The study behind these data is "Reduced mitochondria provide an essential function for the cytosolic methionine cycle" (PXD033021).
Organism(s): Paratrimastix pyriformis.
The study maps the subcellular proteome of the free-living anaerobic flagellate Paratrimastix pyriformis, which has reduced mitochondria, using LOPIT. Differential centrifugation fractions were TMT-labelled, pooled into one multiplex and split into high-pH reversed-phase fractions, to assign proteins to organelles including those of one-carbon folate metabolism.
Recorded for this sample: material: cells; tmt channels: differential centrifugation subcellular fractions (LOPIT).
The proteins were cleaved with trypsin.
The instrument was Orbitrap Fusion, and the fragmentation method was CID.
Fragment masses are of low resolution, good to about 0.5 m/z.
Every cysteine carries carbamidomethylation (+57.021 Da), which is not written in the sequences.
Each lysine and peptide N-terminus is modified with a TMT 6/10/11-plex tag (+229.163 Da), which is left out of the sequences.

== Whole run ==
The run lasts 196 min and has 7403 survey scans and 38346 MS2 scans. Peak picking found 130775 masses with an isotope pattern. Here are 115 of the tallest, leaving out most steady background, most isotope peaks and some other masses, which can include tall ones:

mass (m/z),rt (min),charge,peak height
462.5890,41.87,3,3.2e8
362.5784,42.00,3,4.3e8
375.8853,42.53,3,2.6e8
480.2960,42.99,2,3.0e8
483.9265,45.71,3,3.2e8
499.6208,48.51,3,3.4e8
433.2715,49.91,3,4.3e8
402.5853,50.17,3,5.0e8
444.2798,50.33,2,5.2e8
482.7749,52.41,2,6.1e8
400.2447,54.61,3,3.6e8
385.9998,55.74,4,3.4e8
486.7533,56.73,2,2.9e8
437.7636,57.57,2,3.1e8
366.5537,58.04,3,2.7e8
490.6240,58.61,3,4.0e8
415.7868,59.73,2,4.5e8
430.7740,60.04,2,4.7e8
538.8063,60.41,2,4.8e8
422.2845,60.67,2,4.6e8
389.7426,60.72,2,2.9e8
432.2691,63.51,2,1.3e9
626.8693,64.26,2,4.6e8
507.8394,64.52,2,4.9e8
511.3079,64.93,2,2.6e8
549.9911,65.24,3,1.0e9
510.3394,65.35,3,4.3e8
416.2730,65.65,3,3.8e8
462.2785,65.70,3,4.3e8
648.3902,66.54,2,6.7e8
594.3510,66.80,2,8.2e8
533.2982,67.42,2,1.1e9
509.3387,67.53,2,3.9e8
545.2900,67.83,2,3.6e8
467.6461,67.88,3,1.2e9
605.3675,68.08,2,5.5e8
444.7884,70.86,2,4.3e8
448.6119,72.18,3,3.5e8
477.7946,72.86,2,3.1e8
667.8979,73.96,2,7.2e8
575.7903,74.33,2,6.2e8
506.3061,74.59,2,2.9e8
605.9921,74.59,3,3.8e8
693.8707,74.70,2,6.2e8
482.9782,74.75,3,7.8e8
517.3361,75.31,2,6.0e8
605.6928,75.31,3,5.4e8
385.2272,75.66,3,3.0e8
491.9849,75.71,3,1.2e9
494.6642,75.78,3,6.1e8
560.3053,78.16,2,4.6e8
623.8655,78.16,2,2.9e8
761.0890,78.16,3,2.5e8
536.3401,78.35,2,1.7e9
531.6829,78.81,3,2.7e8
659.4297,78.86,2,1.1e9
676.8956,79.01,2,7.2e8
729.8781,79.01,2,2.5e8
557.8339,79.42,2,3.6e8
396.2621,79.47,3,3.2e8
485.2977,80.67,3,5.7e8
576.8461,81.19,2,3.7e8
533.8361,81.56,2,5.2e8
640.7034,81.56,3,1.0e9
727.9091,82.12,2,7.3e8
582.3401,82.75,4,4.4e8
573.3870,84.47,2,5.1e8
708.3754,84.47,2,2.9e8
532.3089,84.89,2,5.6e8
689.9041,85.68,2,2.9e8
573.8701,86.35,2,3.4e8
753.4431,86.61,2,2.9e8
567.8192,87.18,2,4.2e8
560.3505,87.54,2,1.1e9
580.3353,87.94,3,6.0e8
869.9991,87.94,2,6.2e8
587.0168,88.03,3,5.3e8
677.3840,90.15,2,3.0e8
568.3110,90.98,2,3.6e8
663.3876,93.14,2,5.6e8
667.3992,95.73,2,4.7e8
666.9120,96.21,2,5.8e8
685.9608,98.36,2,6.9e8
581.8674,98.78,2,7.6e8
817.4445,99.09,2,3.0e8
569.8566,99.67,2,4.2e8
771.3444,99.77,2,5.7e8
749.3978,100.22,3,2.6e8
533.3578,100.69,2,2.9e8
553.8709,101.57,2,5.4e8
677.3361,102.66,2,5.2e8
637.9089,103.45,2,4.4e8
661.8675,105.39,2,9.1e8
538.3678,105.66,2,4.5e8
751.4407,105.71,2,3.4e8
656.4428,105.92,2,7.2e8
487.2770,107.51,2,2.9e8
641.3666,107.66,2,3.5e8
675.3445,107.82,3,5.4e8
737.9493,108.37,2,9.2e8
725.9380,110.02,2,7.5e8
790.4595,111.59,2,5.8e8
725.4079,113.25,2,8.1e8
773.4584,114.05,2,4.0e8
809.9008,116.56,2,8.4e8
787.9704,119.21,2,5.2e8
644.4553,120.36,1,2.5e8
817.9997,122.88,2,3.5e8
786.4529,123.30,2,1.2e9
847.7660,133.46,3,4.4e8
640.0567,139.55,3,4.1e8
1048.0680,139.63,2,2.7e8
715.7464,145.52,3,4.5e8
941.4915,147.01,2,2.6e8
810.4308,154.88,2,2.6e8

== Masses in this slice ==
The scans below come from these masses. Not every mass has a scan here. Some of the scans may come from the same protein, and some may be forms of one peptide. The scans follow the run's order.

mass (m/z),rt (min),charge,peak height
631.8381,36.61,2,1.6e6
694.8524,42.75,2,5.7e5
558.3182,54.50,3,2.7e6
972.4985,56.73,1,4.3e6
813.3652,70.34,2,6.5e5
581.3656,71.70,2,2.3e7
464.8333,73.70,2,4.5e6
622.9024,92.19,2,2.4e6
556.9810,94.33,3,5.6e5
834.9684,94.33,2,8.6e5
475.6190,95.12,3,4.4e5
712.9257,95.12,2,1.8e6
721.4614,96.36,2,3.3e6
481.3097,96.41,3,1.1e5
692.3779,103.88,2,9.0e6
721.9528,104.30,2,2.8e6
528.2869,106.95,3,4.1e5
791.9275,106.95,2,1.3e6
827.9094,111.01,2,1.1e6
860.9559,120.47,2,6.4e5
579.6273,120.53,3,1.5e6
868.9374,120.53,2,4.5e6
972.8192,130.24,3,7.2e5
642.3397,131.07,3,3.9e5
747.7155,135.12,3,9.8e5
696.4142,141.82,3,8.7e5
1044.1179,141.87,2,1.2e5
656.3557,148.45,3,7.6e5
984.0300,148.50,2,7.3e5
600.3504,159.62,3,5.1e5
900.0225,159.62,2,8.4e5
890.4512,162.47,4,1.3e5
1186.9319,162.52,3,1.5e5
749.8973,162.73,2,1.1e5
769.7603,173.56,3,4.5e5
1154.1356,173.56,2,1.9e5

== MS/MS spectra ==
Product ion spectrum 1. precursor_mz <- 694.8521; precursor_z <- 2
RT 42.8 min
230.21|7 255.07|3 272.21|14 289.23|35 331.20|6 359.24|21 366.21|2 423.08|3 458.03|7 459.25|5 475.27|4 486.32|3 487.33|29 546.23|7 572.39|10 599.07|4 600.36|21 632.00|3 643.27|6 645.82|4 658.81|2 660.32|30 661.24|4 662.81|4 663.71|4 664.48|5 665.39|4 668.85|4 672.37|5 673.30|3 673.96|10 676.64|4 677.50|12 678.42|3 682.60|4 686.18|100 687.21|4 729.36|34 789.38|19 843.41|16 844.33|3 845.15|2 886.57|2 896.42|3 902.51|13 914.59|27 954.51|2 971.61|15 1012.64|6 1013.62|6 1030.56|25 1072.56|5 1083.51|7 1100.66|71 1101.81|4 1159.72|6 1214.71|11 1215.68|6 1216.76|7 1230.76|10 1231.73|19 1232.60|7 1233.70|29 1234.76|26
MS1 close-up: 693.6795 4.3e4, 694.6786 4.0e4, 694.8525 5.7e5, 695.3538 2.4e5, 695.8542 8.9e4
Peaks accounted for: 289.23 is y2 | 475.27 is y4 | 546.23 is y5 | 660.32 is y6 | 789.38 is y7 | 902.51 is y8 | 1030.56 is y9 | 359.24 is b1 | 487.33 is b2 | 600.36 is b3 | 729.36 is b4 | 843.41 is b5 | 914.59 is b6 | 971.61 is b7 | 1100.66 is b8 | 1214.71 is b9 | 272.21 is y2-NH3 | 643.27 is y6-NH3 | 1012.64 is y9-H2O | 896.42 is b6-H2O | 954.51 is b7-NH3 | 1083.51 is b8-NH3 | 572.39 is a3 | 886.57 is a6 | 1072.56 is a8 | 686.18 is precursor-H2O^2+ | 661.24 is y6 isotope | 844.33 is b5 isotope | 1101.81 is b8 isotope | 1215.68 is b9 isotope
Candidate sequences:
1. EQIENAGENR (99%)
Source protein: Dynein-1-alpha heavy chain (PAPYR_6141, A0ABQ8UIC2)

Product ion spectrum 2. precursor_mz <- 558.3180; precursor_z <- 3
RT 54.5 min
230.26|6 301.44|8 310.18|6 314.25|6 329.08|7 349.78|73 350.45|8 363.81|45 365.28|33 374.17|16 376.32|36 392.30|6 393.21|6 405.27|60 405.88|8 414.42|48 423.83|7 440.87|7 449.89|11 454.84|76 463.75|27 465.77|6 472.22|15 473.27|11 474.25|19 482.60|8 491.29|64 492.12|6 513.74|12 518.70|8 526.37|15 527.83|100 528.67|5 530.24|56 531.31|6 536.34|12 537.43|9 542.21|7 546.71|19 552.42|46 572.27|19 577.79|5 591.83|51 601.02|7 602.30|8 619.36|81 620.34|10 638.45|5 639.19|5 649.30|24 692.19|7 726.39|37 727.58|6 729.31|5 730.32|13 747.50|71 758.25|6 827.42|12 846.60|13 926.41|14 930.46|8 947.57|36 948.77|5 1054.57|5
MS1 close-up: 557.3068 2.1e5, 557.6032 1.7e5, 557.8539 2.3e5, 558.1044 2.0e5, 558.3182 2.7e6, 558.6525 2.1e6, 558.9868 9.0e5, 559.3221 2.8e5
Peaks accounted for: 376.32 is y1 | 491.29 is y2 | 619.36 is y3 | 310.18 is y3^2+ | 747.50 is y4 | 374.17 is y4^2+ | 846.60 is y5 | 423.83 is y5^2+ | 947.57 is y6 | 572.27 is y8^2+ | 530.24 is b2 | 314.25 is b3^2+ | 726.39 is b4 | 363.81 is b4^2+ | 827.42 is b5 | 414.42 is b5^2+ | 926.41 is b6 | 463.75 is b6^2+ | 1054.57 is b7 | 527.83 is b7^2+ | 591.83 is b8^2+ | 649.30 is b9^2+ | 602.30 is y3-NH3 | 729.31 is y4-H2O | 730.32 is y4-NH3 | 930.46 is y6-NH3 | 405.27 is b5-H2O^2+ | 454.84 is b6-H2O^2+ | 365.28 is a1 | 474.25 is y6^2+ or y2-NH3 | 552.42 is precursor-H2O^3+ | 492.12 is y2 isotope | 531.31 is b2 isotope | 620.34 is y3 isotope | 727.58 is b4 isotope
Candidate sequences:
1. YHPVTVQQDK (99%)
Source protein: Dynein-1-alpha heavy chain (PAPYR_6141, A0ABQ8UIC2)

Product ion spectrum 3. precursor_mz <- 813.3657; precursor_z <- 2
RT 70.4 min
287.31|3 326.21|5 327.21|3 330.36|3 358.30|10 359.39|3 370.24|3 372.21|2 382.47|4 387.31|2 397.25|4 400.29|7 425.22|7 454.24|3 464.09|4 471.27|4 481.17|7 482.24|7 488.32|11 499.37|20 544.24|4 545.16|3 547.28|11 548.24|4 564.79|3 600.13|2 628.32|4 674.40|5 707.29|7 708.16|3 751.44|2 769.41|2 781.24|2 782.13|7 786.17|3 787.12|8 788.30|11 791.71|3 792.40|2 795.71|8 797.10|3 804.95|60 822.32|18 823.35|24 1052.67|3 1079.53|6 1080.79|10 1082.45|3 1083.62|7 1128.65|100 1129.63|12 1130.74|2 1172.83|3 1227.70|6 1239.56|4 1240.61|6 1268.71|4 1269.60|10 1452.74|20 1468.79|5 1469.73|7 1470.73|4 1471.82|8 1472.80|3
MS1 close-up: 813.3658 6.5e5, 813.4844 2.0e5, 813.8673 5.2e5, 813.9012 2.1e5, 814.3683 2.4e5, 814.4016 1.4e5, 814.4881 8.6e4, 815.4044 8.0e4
Peaks accounted for: 387.31 is y3 | 547.28 is y4 | 1082.45 is y8 | 358.30 is b1 | 544.24 is b2 | 707.29 is b3 | 822.32 is b4 | 1079.53 is b6 | 1239.56 is b7 | 370.24 is y3-NH3 | 359.39 is b1 isotope | 548.24 is y4 isotope | 708.16 is b3 isotope
Candidate sequences:
1. QWYDQECPDR (99%)
Source protein: Dynein-1-alpha heavy chain (PAPYR_6141, A0ABQ8UIC2)

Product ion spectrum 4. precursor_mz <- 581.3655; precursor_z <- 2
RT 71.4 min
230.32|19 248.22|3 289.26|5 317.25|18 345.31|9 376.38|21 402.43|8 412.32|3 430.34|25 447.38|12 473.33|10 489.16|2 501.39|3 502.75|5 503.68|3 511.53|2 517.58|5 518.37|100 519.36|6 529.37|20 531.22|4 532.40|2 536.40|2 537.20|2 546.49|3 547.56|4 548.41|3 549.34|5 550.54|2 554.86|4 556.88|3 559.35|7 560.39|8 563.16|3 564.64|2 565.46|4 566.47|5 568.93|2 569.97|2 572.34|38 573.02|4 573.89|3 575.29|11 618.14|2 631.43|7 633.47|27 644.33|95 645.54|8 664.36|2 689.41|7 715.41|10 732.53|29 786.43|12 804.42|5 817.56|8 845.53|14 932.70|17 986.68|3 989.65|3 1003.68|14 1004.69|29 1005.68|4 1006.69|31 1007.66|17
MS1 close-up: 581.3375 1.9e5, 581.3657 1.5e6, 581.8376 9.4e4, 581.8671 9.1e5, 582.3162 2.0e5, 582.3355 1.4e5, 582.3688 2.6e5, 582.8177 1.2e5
Peaks accounted for: 376.38 is y1 | 447.38 is y2 | 518.37 is y3 | 633.47 is y4 | 732.53 is y5 | 845.53 is y6 | 317.25 is b1 | 430.34 is b2 | 529.37 is b3 | 644.33 is b4 | 715.41 is b5 | 786.43 is b6 | 412.32 is b2-H2O | 289.26 is a1 | 402.43 is a2 | 572.34 is precursor-H2O^2+ | 519.36 is y3 isotope
Candidate sequences:
1. SIVDAAK (99%)
Source protein: Dynein-1-alpha heavy chain (PAPYR_6141, A0ABQ8UIC2)

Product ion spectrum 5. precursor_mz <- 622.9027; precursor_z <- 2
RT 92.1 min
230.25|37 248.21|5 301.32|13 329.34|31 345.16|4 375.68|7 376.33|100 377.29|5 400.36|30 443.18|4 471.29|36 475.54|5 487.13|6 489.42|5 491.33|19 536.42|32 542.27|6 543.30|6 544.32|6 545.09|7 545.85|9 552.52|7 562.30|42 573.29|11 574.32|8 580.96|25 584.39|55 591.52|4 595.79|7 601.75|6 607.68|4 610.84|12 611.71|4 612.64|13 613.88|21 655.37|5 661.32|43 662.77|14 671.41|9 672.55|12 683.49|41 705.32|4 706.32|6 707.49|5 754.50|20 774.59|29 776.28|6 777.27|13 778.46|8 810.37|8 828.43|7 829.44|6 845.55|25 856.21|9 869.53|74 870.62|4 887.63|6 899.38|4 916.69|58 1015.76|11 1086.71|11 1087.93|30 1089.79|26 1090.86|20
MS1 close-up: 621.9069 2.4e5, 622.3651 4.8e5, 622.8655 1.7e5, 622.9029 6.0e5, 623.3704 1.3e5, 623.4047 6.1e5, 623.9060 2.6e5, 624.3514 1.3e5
Peaks accounted for: 376.33 is y1 | 491.33 is y2 | 562.30 is y3 | 661.32 is y4 | 774.59 is y5 | 845.55 is y6 | 916.69 is y7 | 329.34 is b1 | 400.36 is b2 | 471.29 is b3 | 584.39 is b4 | 683.49 is b5 | 754.50 is b6 | 869.53 is b7 | 544.32 is y3-H2O | 828.43 is y6-NH3 | 301.32 is a1 | 613.88 is precursor-H2O^2+ | 377.29 is y1 isotope | 870.62 is b7 isotope
Candidate sequences:
1. VAALVADK (99%)
Source protein: Dynein-1-alpha heavy chain (PAPYR_6141, A0ABQ8UIC2)

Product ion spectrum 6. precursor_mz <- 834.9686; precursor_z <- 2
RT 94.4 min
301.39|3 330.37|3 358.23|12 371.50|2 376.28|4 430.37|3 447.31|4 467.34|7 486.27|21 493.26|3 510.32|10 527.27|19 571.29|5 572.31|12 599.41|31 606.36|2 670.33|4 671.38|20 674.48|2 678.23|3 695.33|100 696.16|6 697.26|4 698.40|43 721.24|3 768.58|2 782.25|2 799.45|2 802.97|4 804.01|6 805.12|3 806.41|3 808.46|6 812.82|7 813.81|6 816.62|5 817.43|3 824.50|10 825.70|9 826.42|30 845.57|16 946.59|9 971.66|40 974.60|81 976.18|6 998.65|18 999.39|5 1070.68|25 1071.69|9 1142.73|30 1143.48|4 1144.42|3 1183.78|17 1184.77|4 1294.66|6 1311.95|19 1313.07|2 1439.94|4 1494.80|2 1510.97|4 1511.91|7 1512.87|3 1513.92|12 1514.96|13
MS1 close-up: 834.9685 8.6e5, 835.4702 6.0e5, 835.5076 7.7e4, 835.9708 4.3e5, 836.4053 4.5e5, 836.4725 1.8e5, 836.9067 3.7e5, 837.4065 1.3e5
Peaks accounted for: 430.37 is y4 | 527.27 is y5 | 695.33 is y7 | 824.50 is y8 | 971.66 is y9 | 1070.68 is y10 | 1183.78 is y11 | 1311.95 is y12 | 358.23 is b1 | 486.27 is b2 | 599.41 is b3 | 698.40 is b4 | 845.57 is b5 | 974.60 is b6 | 1142.73 is b8 | 1494.80 is b12 | 510.32 is y5-NH3 | 806.41 is y8-H2O | 1294.66 is y12-NH3 | 330.37 is a1 | 946.59 is a6 | 696.16 is y7 isotope | 1184.77 is y11 isotope | 1313.07 is y12 isotope
Candidate sequences:
1. QQLVFEPAPPGTR (99%)
Source protein: RNA helicase (PAPYR_2425, A0ABQ8UQD0)

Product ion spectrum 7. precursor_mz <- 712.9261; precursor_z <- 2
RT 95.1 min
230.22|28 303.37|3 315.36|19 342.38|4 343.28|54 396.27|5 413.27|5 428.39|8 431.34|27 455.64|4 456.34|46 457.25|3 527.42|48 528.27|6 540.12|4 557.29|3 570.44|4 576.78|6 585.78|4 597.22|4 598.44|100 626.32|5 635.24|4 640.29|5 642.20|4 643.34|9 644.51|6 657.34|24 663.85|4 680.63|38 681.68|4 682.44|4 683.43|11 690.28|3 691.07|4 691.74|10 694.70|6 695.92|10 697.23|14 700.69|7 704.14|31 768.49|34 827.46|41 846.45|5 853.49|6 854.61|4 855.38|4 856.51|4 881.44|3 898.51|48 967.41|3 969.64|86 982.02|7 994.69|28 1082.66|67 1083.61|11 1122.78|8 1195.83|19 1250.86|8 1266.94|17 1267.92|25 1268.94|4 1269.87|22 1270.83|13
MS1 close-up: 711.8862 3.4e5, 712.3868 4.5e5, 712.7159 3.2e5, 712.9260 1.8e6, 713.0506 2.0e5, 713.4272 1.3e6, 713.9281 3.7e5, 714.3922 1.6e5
Peaks accounted for: 431.34 is y3 | 657.34 is y5 | 827.46 is y7 | 898.51 is y8 | 969.64 is y9 | 1082.66 is y10 | 343.28 is b1 | 456.34 is b2 | 527.42 is b3 | 598.44 is b4 | 768.49 is b6 | 994.69 is b8 | 1122.78 is b9 | 1250.86 is b10 | 413.27 is y3-H2O | 640.29 is y5-NH3 | 881.44 is y8-NH3 | 315.36 is a1 | 428.39 is a2 | 570.44 is a4 | 704.14 is precursor-H2O^2+ | 457.25 is b2 isotope | 528.27 is b3 isotope | 1083.61 is y10 isotope
Candidate sequences:
1. LIAALGPEQQR (99%)
Source protein: Dynein-1-alpha heavy chain (PAPYR_6141, A0ABQ8UIC2)

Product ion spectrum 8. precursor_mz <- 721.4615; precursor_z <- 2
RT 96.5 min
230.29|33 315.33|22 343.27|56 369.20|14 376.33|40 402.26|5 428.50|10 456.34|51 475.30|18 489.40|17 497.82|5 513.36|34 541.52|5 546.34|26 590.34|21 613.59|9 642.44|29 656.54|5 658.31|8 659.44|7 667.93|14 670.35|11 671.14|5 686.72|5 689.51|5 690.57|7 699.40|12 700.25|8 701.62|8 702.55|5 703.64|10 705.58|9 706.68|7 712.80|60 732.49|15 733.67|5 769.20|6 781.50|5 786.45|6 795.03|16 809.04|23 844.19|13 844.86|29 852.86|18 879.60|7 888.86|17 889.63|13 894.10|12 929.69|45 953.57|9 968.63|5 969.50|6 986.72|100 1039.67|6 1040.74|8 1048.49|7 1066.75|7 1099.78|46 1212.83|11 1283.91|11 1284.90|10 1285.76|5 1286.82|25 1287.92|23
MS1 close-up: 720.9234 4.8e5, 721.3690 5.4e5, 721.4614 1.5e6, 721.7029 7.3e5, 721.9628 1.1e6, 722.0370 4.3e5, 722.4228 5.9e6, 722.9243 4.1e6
Peaks accounted for: 376.33 is y1 | 489.40 is y2 | 590.34 is y3 | 929.69 is y7 | 986.72 is y8 | 1099.78 is y9 | 343.27 is b1 | 456.34 is b2 | 513.36 is b3 | 781.50 is b6 | 953.57 is b8 | 1066.75 is b9 | 968.63 is y8-H2O | 969.50 is y8-NH3 | 541.52 is y9-H2O^2+ | 1048.49 is b9-H2O | 315.33 is a1 | 428.50 is a2 | 712.80 is precursor-H2O^2+
Candidate sequences:
1. LIGPNGATLK (99%)
Source protein: KRR1 small subunit processome component (PAPYR_3684, A0ABQ8UPA3)

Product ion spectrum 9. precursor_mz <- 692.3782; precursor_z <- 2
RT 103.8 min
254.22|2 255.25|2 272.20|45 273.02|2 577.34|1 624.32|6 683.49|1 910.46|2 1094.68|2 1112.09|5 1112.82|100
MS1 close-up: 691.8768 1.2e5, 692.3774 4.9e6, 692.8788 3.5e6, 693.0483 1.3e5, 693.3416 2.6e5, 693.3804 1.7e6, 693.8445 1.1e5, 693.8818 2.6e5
Peaks accounted for: 272.20 is y2 | 577.34 is b3 | 910.46 is b6 | 1112.82 is b8 | 254.22 is y2-H2O
Candidate sequences:
1. YALSFVSDPR (90%)
Source protein: Pyruvate kinase (PAPYR_2886, A0ABQ8UQU1)

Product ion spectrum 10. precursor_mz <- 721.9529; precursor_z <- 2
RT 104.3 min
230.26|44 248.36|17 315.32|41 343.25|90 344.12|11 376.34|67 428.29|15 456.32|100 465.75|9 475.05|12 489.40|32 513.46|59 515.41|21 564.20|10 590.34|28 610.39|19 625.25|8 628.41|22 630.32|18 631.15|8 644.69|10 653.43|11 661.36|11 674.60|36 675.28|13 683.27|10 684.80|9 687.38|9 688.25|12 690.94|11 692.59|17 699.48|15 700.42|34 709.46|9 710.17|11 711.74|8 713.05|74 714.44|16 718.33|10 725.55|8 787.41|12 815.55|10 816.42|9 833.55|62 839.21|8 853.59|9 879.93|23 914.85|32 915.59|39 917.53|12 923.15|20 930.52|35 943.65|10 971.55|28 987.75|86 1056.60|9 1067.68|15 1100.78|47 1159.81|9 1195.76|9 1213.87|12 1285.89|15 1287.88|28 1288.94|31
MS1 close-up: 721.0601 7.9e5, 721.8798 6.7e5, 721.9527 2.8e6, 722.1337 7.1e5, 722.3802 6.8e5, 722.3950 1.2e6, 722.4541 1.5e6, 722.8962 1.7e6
Relative to scan 8, the neutral mass is about 0.98 Da heavier. Recurring here: scan 8's b1, b2, b3, y1, y2 and y3.
Peaks accounted for: 376.34 is y1 | 489.40 is y2 | 590.34 is y3 | 661.36 is y4 | 718.33 is y5 | 833.55 is y6 | 930.52 is y7 | 465.75 is y7^2+ | 987.75 is y8 | 1100.78 is y9 | 343.25 is b1 | 456.32 is b2 | 513.46 is b3 | 610.39 is b4 | 725.55 is b5 | 853.59 is b7 | 1067.68 is b9 | 815.55 is y6-H2O | 315.32 is a1 | 428.29 is a2 | 713.05 is precursor-H2O^2+
Candidate sequences:
1. LIGPN(deam)GATLK (99%)
Source protein: KRR1 small subunit processome component (PAPYR_3684, A0ABQ8UPA3)

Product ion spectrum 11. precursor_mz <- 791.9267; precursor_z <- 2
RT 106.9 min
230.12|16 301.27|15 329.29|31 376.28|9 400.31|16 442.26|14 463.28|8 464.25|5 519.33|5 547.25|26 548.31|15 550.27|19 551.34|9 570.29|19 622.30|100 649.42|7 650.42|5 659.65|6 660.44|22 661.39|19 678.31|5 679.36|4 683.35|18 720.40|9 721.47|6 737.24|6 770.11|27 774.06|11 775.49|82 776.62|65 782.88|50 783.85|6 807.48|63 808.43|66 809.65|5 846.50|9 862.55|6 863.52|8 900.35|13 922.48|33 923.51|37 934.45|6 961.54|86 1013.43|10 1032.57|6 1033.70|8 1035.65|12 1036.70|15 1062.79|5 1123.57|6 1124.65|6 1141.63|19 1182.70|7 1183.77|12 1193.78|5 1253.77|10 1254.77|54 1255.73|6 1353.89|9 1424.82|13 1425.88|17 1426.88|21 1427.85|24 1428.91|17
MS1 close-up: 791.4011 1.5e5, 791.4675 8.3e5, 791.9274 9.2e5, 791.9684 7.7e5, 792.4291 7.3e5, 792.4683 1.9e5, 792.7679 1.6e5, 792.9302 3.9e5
Peaks accounted for: 622.30 is y5 | 737.24 is y6 | 900.35 is y7 | 1013.43 is y8 | 1141.63 is y9 | 1254.77 is y10 | 329.29 is b1 | 442.26 is b2 | 570.29 is b3 | 683.35 is b4 | 846.50 is b5 | 961.54 is b6 | 1062.79 is b7 | 1193.78 is b8 | 1123.57 is y9-H2O | 1124.65 is y9-NH3 | 301.27 is a1 | 782.88 is precursor-H2O^2+ | 1255.73 is y10 isotope
Candidate sequences:
1. VIQLYDTMNTR (99%)
Source protein: Dynein-1-alpha heavy chain (PAPYR_6141, A0ABQ8UIC2)

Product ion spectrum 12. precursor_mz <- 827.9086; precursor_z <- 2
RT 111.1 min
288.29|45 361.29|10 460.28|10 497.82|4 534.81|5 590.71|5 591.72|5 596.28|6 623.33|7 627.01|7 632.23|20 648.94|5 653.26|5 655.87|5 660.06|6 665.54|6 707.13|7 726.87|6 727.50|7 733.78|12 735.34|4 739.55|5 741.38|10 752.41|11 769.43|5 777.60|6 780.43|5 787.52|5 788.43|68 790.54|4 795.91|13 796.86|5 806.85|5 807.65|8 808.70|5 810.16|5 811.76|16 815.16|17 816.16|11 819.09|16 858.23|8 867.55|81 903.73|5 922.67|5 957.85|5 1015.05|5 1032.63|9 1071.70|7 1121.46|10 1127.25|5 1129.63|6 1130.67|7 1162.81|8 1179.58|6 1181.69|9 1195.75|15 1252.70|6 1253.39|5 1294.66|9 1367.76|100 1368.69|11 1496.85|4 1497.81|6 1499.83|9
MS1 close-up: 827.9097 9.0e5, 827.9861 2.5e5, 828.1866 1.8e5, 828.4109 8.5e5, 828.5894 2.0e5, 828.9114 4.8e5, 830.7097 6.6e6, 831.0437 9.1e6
Peaks accounted for: 288.29 is y2 | 788.43 is y6 | 1032.63 is y8 | 1195.75 is y9 | 1294.66 is y10 | 361.29 is b1 | 460.28 is b2 | 623.33 is b3 | 752.41 is b4 | 867.55 is b5 | 1181.69 is b7 | 1252.70 is b8 | 1367.76 is b9 | 819.09 is precursor-H2O^2+ | 1368.69 is b9 isotope
Candidate sequences:
1. MVYEDWQADIR (99%)
Source protein: Dynein-1-alpha heavy chain (PAPYR_6141, A0ABQ8UIC2)

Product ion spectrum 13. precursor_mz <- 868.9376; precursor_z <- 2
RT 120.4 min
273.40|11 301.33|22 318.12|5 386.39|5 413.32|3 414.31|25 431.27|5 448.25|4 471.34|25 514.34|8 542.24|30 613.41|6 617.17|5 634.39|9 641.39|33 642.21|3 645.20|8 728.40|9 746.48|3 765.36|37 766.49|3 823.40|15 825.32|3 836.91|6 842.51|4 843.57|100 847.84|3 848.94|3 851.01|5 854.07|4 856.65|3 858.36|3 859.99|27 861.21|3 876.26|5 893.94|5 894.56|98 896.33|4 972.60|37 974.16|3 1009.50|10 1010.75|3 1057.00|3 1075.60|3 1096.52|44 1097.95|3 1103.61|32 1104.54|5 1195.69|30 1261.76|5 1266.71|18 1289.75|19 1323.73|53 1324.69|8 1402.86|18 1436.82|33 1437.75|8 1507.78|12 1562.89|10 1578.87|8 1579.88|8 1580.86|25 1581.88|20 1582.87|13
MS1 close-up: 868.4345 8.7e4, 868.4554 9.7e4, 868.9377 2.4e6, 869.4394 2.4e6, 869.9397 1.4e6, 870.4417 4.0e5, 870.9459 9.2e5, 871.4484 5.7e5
Peaks accounted for: 448.25 is y3 | 634.39 is y4 | 765.36 is y5 | 894.56 is y6 | 1009.50 is y7 | 1096.52 is y8 | 1195.69 is y9 | 1266.71 is y10 | 1323.73 is y11 | 1436.82 is y12 | 301.33 is b1 | 414.31 is b2 | 471.34 is b3 | 542.24 is b4 | 641.39 is b5 | 728.40 is b6 | 843.57 is b7 | 972.60 is b8 | 1103.61 is b9 | 1289.75 is b10 | 1402.86 is b11 | 1562.89 is b12 | 318.12 is y2-NH3 | 431.27 is y3-NH3 | 273.40 is a1 | 386.39 is a2 | 514.34 is a4 | 613.41 is a5 | 1075.60 is a9 | 1261.76 is a10 | 859.99 is precursor-H2O^2+ | 642.21 is b5 isotope | 766.49 is y5 isotope | 1104.54 is b9 isotope | 1324.69 is y11 isotope | 1437.75 is y12 isotope
Candidate sequences:
1. ALGAVSDEMWLCR (99%)
Source protein: Pyruvate kinase (PAPYR_2886, A0ABQ8UQU1)

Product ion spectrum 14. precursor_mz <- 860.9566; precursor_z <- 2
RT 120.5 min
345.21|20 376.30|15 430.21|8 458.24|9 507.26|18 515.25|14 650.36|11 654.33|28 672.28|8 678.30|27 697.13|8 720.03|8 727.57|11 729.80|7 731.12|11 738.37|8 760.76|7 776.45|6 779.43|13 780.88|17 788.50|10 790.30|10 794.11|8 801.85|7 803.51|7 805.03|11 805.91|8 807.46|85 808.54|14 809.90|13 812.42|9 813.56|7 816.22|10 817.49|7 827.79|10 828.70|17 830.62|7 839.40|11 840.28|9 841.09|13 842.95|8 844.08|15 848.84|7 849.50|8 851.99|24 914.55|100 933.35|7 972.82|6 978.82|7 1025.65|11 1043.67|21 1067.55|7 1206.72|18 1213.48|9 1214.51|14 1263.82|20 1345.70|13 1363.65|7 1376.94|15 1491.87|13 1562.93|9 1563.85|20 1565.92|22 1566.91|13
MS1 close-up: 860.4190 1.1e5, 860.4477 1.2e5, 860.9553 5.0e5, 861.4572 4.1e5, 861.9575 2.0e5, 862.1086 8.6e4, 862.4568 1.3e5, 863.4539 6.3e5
Peaks accounted for: 376.30 is y1 | 507.26 is y2 | 654.33 is y3 | 817.49 is y4 | 914.55 is y5 | 1043.67 is y6 | 1206.72 is y7 | 1263.82 is y8 | 1376.94 is y9 | 345.21 is b1 | 458.24 is b2 | 515.25 is b3 | 678.30 is b4 | 807.46 is b5 | 1067.55 is b7 | 1214.51 is b8 | 1345.70 is b9 | 1025.65 is y6-H2O | 430.21 is a2 | 650.36 is a4 | 779.43 is a5 | 851.99 is precursor-H2O^2+ | 808.54 is b5 isotope
Candidate sequences:
1. DLGYEPYFMK (99%)
Source protein: Dynein-1-alpha heavy chain (PAPYR_6141, A0ABQ8UIC2)

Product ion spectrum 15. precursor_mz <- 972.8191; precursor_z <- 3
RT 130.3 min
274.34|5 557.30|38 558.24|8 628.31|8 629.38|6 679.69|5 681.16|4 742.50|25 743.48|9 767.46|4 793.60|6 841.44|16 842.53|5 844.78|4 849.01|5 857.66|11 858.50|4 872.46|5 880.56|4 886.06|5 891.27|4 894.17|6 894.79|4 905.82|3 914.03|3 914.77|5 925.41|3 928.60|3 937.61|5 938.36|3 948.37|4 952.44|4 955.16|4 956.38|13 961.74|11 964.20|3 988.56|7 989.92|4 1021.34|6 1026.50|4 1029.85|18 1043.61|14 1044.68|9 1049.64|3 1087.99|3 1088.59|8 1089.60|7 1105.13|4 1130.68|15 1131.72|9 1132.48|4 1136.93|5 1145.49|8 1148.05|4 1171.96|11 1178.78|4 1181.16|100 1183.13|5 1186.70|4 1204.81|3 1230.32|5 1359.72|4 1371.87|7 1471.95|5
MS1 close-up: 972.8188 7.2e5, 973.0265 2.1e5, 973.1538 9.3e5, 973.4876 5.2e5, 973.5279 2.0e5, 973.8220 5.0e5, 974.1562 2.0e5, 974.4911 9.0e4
Peaks accounted for: 274.34 is y2 | 557.30 is y5 | 628.31 is y6 | 742.50 is y7 | 841.44 is y8 | 988.56 is y9 | 894.17 is y16^2+ | 937.61 is y17^2+ | 880.56 is b6 | 1043.61 is b7 | 1130.68 is b8 | 1471.95 is b11 | 857.66 is b13^2+ | 1371.87 is b23^2+ | 1186.70 is y11-NH3 | 1029.85 is b16-H2O^2+ | 558.24 is y5 isotope | 743.48 is y7 isotope | 842.53 is y8 isotope | 1044.68 is b7 isotope | 1131.72 is b8 isotope
Candidate sequences:
1. YGTELSYSPMLNQNTFVNAPADVR (99%)
Source protein: tRNA-dihydrouridine(16/17) synthase [NAD(P)(+)] (PAPYR_6234, A0ABQ8UJJ8)

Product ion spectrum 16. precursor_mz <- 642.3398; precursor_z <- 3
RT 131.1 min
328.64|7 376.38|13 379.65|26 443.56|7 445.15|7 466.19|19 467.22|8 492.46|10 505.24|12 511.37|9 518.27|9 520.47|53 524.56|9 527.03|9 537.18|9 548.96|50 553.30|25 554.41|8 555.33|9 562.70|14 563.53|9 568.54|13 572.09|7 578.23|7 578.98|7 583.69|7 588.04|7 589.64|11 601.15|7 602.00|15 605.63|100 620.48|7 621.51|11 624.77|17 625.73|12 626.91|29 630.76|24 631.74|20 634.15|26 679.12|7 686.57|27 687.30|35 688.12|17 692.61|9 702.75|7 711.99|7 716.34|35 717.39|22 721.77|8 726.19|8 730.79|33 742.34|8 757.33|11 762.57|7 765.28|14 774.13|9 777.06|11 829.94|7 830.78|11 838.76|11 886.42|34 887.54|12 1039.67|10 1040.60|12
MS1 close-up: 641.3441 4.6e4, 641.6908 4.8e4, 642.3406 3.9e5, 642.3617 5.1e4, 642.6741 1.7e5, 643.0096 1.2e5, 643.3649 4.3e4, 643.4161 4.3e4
Peaks accounted for: 466.19 is y4 | 553.30 is y5 | 716.34 is y6 | 1039.67 is y9 | 520.47 is y9^2+ | 620.48 is y11^2+ | 555.33 is b3 | 757.33 is b5 | 886.42 is b6 | 492.46 is b7^2+ | 548.96 is b8^2+ | 605.63 is b9^2+ | 687.30 is b10^2+ | 730.79 is b11^2+ | 774.13 is b12^2+ | 467.22 is y4 isotope | 554.41 is y5 isotope | 887.54 is b6 isotope
Candidate sequences:
1. EPVMAEPLLYSSFGR (99%)
Source protein: Dynein-1-alpha heavy chain (PAPYR_6141, A0ABQ8UIC2)

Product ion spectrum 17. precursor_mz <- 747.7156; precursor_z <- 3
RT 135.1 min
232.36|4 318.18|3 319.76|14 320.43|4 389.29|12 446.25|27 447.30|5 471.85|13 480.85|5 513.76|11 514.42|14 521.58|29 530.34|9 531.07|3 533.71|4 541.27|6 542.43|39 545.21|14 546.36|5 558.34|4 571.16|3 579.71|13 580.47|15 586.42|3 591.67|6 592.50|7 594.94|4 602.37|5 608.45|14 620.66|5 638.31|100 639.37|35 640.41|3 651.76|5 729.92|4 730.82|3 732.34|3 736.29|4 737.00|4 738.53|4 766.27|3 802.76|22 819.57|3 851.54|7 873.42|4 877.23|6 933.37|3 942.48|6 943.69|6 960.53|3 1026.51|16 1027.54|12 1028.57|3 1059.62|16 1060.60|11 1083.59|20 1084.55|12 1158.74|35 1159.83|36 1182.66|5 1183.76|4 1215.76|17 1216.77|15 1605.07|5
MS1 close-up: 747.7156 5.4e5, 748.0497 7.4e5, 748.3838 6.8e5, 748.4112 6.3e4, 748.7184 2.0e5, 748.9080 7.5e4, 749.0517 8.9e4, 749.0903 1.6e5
Peaks accounted for: 232.36 is y2 | 541.27 is y5 | 638.31 is y6 | 319.76 is y6^2+ | 766.27 is y7 | 1026.51 is y9 | 513.76 is y9^2+ | 1083.59 is y10 | 542.43 is y10^2+ | 1182.66 is y11 | 558.34 is b3 | 873.42 is b5 | 960.53 is b6 | 1059.62 is b7 | 1158.74 is b8 | 1215.76 is b9 | 608.45 is b9^2+ | 738.53 is b11^2+ | 802.76 is b12^2+ | 942.48 is b6-H2O | 530.34 is a3 or b7^2+ | 639.37 is y6 isotope | 1027.54 is y9 isotope | 1060.60 is b7 isotope | 1084.55 is y10 isotope | 1183.76 is y11 isotope | 1216.77 is b9 isotope
Candidate sequences:
1. WAAWESVVGPYQPPPDGR (99%)
Source protein: Dynein-1-alpha heavy chain (PAPYR_6141, A0ABQ8UIC2)

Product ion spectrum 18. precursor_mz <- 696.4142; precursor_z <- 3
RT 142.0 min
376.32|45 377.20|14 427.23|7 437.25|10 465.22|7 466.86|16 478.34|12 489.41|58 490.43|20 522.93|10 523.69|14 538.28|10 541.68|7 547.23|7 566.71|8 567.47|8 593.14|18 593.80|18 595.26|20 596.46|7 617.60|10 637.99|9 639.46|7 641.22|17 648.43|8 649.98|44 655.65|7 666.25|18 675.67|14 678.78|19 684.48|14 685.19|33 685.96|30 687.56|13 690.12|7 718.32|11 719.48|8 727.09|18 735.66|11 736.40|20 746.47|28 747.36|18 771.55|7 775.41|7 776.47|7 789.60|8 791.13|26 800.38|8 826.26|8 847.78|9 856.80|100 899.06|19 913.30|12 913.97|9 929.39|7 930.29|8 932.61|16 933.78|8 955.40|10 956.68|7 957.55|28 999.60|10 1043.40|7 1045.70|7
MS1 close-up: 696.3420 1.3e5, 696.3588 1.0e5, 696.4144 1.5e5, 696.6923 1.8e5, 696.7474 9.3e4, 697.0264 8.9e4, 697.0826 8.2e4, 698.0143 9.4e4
Peaks accounted for: 376.32 is y1 | 489.41 is y2 | 617.60 is y3 | 718.32 is y4 | 789.60 is y5 | 999.60 is b7 | 649.98 is b9^2+ | 685.19 is b10^2+ | 856.80 is b13^2+ | 771.55 is y5-H2O | 727.09 is b11-H2O^2+ | 791.13 is b12-H2O^2+ | 377.20 is y1 isotope | 490.43 is y2 isotope
Candidate sequences:
1. IQAVTEQWLATQLK (90%)
Source protein: Dynein-1-alpha heavy chain (PAPYR_6141, A0ABQ8UIC2)

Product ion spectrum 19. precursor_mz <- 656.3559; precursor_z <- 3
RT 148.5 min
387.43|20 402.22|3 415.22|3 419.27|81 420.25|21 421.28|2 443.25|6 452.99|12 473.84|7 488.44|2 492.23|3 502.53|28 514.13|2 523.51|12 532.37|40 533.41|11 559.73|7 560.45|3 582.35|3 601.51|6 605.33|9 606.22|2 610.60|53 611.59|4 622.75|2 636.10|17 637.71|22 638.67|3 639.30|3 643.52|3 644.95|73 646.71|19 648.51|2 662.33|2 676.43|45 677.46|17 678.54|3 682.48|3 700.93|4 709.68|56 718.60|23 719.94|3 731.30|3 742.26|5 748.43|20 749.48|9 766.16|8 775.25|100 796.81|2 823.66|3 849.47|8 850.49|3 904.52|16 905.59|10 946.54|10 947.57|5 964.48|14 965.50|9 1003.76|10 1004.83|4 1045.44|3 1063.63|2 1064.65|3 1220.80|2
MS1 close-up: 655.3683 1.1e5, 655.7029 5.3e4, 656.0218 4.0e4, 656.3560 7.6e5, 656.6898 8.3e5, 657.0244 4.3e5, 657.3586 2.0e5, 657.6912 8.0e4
Peaks accounted for: 419.27 is y3 | 532.37 is y4 | 748.43 is y6 | 849.47 is y7 | 964.48 is y8 | 1063.63 is y9 | 646.71 is y11^2+ | 492.23 is b2 | 605.33 is b3 | 676.43 is b4 | 387.43 is b5^2+ | 904.52 is b6 | 452.99 is b6^2+ | 502.53 is b7^2+ | 610.60 is b9^2+ | 718.60 is b11^2+ | 775.25 is b12^2+ | 823.66 is b13^2+ | 402.22 is y3-NH3 | 523.51 is y9-H2O^2+ | 644.95 is b10-H2O^2+ | 709.68 is b11-H2O^2+ | 766.16 is b12-H2O^2+ | 420.25 is y3 isotope | 533.41 is y4 isotope | 606.22 is b3 isotope | 677.46 is b4 isotope | 749.48 is y6 isotope | 850.49 is y7 isotope | 905.59 is b6 isotope | 965.50 is y8 isotope
Candidate sequences:
1. YVLAPMVDTSELPFR (99%)
Source protein: tRNA-dihydrouridine(16/17) synthase [NAD(P)(+)] (PAPYR_6234, A0ABQ8UJJ8)

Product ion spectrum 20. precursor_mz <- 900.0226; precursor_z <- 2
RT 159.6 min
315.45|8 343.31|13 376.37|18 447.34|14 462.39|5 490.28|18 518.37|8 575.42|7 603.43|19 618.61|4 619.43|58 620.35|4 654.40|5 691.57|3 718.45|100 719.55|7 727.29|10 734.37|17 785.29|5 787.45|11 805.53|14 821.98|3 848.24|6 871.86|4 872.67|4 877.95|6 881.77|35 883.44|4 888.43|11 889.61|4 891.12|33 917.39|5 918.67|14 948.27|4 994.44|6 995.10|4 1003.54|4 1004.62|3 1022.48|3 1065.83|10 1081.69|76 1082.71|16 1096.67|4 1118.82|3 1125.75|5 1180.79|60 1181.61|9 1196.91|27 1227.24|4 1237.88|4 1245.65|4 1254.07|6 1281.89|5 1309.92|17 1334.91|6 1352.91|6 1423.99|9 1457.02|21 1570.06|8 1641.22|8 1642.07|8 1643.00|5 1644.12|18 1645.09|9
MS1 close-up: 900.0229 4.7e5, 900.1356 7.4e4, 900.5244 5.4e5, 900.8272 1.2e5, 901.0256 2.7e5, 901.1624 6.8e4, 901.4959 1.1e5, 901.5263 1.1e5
Peaks accounted for: 376.37 is y1 | 447.34 is y2 | 518.37 is y3 | 619.43 is y4 | 734.37 is y5 | 881.77 is y6 | 1081.69 is y8 | 1196.91 is y9 | 1309.92 is y10 | 1457.02 is y11 | 343.31 is b1 | 490.28 is b2 | 603.43 is b3 | 718.45 is b4 | 805.53 is b5 | 918.67 is b6 | 1065.83 is b7 | 1180.79 is b8 | 1281.89 is b9 | 1352.91 is b10 | 1423.99 is b11 | 787.45 is b5-H2O | 1334.91 is b10-H2O | 315.45 is a1 | 462.39 is a2 | 575.42 is a3 | 891.12 is precursor-H2O^2+ | 620.35 is y4 isotope | 719.55 is b4 isotope | 1082.71 is y8 isotope | 1181.61 is b8 isotope
Candidate sequences:
1. LFLDSLFDTAAK (99%)
Source protein: Dynein-1-alpha heavy chain (PAPYR_6141, A0ABQ8UIC2)

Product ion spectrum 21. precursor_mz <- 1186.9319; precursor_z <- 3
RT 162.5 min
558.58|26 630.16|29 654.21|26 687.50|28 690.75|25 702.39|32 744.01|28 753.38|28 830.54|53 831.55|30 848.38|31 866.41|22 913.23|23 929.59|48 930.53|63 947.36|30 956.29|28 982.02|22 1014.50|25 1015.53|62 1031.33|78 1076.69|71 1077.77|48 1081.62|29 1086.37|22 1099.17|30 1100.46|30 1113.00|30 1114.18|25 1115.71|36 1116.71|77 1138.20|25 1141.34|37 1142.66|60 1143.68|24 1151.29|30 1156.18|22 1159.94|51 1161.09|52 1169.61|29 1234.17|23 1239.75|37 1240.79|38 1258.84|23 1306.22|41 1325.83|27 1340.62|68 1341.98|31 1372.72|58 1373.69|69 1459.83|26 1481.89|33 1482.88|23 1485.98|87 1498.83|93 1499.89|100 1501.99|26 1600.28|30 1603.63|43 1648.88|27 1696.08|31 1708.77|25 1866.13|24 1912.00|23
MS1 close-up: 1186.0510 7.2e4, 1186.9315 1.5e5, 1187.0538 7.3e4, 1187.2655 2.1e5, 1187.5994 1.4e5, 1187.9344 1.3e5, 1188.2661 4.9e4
Peaks accounted for: 753.38 is y6 | 1014.50 is y8 | 1115.71 is y9 | 558.58 is y9^2+ | 1372.72 is y12 | 1485.98 is y13 | 1648.88 is y14 | 1031.33 is y18^2+ | 1081.62 is y19^2+ | 830.54 is b5 | 929.59 is b6 | 1076.69 is b7 | 1239.75 is b8 | 1498.83 is b11 | 956.29 is b15^2+ | 1169.61 is y10-NH3 | 1142.66 is b18-H2O^2+ | 831.55 is b5 isotope | 1077.77 is b7 isotope | 1499.89 is b11 isotope
Candidate sequences:
1. QFPVEVFYTGTPVTDYLDAATTCVTQLHR (99%)
Source protein: RNA helicase (PAPYR_2425, A0ABQ8UQD0)

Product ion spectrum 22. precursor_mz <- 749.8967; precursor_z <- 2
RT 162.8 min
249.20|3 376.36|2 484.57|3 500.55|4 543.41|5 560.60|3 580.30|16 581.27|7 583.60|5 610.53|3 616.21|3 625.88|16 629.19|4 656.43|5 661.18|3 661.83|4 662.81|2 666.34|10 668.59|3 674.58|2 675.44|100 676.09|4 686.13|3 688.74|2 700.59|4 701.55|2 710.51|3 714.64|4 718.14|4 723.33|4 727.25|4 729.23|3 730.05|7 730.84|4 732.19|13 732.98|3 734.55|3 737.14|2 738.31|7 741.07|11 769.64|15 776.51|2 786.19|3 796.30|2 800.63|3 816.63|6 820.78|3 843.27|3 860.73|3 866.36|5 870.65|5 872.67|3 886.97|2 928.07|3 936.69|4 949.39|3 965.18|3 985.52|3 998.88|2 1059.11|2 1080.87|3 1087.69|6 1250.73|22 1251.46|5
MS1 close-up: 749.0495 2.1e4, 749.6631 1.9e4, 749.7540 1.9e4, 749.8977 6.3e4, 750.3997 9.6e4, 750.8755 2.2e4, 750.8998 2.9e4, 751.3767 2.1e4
Peaks accounted for: 249.20 is y2 | 543.41 is b3 | 656.43 is b4 | 769.64 is b5 | 870.65 is b6 | 1087.69 is b8 | 1250.73 is b9 | 741.07 is precursor-H2O^2+
Candidate sequences:
1. AIELLTGCYVM (99%)
Source protein: KRR1 small subunit processome component (PAPYR_3684, A0ABQ8UPA3)

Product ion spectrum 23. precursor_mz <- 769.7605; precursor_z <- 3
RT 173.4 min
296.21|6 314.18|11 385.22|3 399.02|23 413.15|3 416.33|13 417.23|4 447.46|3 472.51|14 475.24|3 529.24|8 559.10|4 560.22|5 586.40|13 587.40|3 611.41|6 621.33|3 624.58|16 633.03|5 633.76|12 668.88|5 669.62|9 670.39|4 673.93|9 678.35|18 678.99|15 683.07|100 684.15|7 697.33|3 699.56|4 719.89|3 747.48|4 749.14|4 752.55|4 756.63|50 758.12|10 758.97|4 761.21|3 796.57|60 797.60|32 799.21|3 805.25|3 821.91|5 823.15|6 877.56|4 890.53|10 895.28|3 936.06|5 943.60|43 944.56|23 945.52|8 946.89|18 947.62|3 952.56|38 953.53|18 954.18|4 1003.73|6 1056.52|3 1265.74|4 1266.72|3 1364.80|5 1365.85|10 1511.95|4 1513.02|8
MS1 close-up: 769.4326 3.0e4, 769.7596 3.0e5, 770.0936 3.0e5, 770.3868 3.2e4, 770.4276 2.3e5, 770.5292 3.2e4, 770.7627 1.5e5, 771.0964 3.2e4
Peaks accounted for: 416.33 is y3 | 529.24 is y4 | 586.40 is y5 | 699.56 is y6 | 796.57 is y7 | 399.02 is y7^2+ | 943.60 is y8 | 472.51 is y8^2+ | 678.35 is y12^2+ | 621.33 is b3 | 952.56 is b6 | 1265.74 is b9 | 633.76 is b9^2+ | 1364.80 is b10 | 683.07 is b10^2+ | 1511.95 is b11 | 756.63 is b11^2+ | 946.89 is b15^2+ | 669.62 is y12-H2O^2+ | 624.58 is b9-H2O^2+ | 673.93 is b10-H2O^2+ | 747.48 is b11-H2O^2+ | 417.23 is y3 isotope | 587.40 is y5 isotope | 797.60 is y7 isotope | 944.56 is y8 isotope | 953.53 is b6 isotope | 1266.72 is b9 isotope
Candidate sequences:
1. LFMTTEPTDVFPLGILQR (99%)
Source protein: Dynein-1-alpha heavy chain (PAPYR_6141, A0ABQ8UIC2)

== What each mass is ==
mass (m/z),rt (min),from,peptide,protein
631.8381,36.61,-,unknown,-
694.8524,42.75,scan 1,EQIENAGENR,Dynein-1-alpha heavy chain (A0ABQ8UIC2)
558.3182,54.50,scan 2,YHPVTVQQDK,Dynein-1-alpha heavy chain (A0ABQ8UIC2)
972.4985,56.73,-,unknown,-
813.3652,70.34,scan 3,QWYDQECPDR,Dynein-1-alpha heavy chain (A0ABQ8UIC2)
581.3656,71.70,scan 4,SIVDAAK,Dynein-1-alpha heavy chain (A0ABQ8UIC2)
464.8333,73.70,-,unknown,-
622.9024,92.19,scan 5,VAALVADK,Dynein-1-alpha heavy chain (A0ABQ8UIC2)
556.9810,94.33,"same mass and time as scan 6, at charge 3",QQLVFEPAPPGTR,RNA helicase (A0ABQ8UQD0)
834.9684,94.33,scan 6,QQLVFEPAPPGTR,RNA helicase (A0ABQ8UQD0)
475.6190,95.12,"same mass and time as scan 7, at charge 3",LIAALGPEQQR,Dynein-1-alpha heavy chain (A0ABQ8UIC2)
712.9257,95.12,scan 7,LIAALGPEQQR,Dynein-1-alpha heavy chain (A0ABQ8UIC2)
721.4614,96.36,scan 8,LIGPNGATLK,KRR1 small subunit processome component (A0ABQ8UPA3)
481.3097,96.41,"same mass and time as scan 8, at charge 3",LIGPNGATLK,KRR1 small subunit processome component (A0ABQ8UPA3)
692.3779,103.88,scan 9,YALSFVSDPR,Pyruvate kinase (A0ABQ8UQU1)
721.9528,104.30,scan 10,LIGPN(deam)GATLK,KRR1 small subunit processome component (A0ABQ8UPA3)
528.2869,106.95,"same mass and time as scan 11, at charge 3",VIQLYDTMNTR,Dynein-1-alpha heavy chain (A0ABQ8UIC2)
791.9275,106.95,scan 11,VIQLYDTMNTR,Dynein-1-alpha heavy chain (A0ABQ8UIC2)
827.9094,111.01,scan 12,MVYEDWQADIR,Dynein-1-alpha heavy chain (A0ABQ8UIC2)
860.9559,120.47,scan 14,DLGYEPYFMK,Dynein-1-alpha heavy chain (A0ABQ8UIC2)
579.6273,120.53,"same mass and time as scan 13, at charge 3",ALGAVSDEMWLCR,Pyruvate kinase (A0ABQ8UQU1)
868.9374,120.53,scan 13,ALGAVSDEMWLCR,Pyruvate kinase (A0ABQ8UQU1)
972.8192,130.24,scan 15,YGTELSYSPMLNQNTFVNAPADVR,tRNA-dihydrouridine(16/17) synthase [NAD(P)(+)] (A0ABQ8UJJ8)
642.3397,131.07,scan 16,EPVMAEPLLYSSFGR,Dynein-1-alpha heavy chain (A0ABQ8UIC2)
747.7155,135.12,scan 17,WAAWESVVGPYQPPPDGR,Dynein-1-alpha heavy chain (A0ABQ8UIC2)
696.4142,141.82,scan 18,IQAVTEQWLATQLK,Dynein-1-alpha heavy chain (A0ABQ8UIC2)
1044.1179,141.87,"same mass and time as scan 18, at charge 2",IQAVTEQWLATQLK,Dynein-1-alpha heavy chain (A0ABQ8UIC2)
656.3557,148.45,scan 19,YVLAPMVDTSELPFR,tRNA-dihydrouridine(16/17) synthase [NAD(P)(+)] (A0ABQ8UJJ8)
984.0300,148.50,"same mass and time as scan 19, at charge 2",YVLAPMVDTSELPFR,tRNA-dihydrouridine(16/17) synthase [NAD(P)(+)] (A0ABQ8UJJ8)
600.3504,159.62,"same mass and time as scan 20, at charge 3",LFLDSLFDTAAK,Dynein-1-alpha heavy chain (A0ABQ8UIC2)
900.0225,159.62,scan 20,LFLDSLFDTAAK,Dynein-1-alpha heavy chain (A0ABQ8UIC2)
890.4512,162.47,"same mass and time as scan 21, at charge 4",QFPVEVFYTGTPVTDYLDAATTCVTQLHR,RNA helicase (A0ABQ8UQD0)
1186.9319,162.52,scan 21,QFPVEVFYTGTPVTDYLDAATTCVTQLHR,RNA helicase (A0ABQ8UQD0)
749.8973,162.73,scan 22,AIELLTGCYVM,KRR1 small subunit processome component (A0ABQ8UPA3)
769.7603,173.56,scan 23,LFMTTEPTDVFPLGILQR,Dynein-1-alpha heavy chain (A0ABQ8UIC2)
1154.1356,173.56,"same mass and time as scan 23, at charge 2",LFMTTEPTDVFPLGILQR,Dynein-1-alpha heavy chain (A0ABQ8UIC2)

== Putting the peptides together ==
- Scans 1, 2, 3, 4, 5, 7, 11, 12, 14, 16, 17, 18, 20 and 23: 14 peptides of Dynein-1-alpha heavy chain (PAPYR_6141, A0ABQ8UIC2). These scans cover residues 262-271, 998-1009, 1568-1581, 2232-2252, 2403-2412, 2563-2580, 2867-2874, 2880-2894, 3519-3529, 3626-3636, 3933-3939, 4050-4059 and 4214-4231 of its 4770 residues.
- Scans 6 and 21: 2 peptides of RNA helicase (PAPYR_2425, A0ABQ8UQD0). These scans cover residues 265-293 and 417-429 of its 922 residues.
- Scans 8, 10 and 22: 2 peptides of KRR1 small subunit processome component (PAPYR_3684, A0ABQ8UPA3). These scans cover residues 163-183 of its 406 residues.
- Scans 9 and 13: 2 peptides of Pyruvate kinase (PAPYR_2886, A0ABQ8UQU1). These scans cover residues 188-197 and 236-248 of its 368 residues.
- Scans 15 and 19: 2 peptides of tRNA-dihydrouridine(16/17) synthase [NAD(P)(+)] (PAPYR_6234, A0ABQ8UJJ8). These scans cover residues 26-40 and 46-69 of its 335 residues.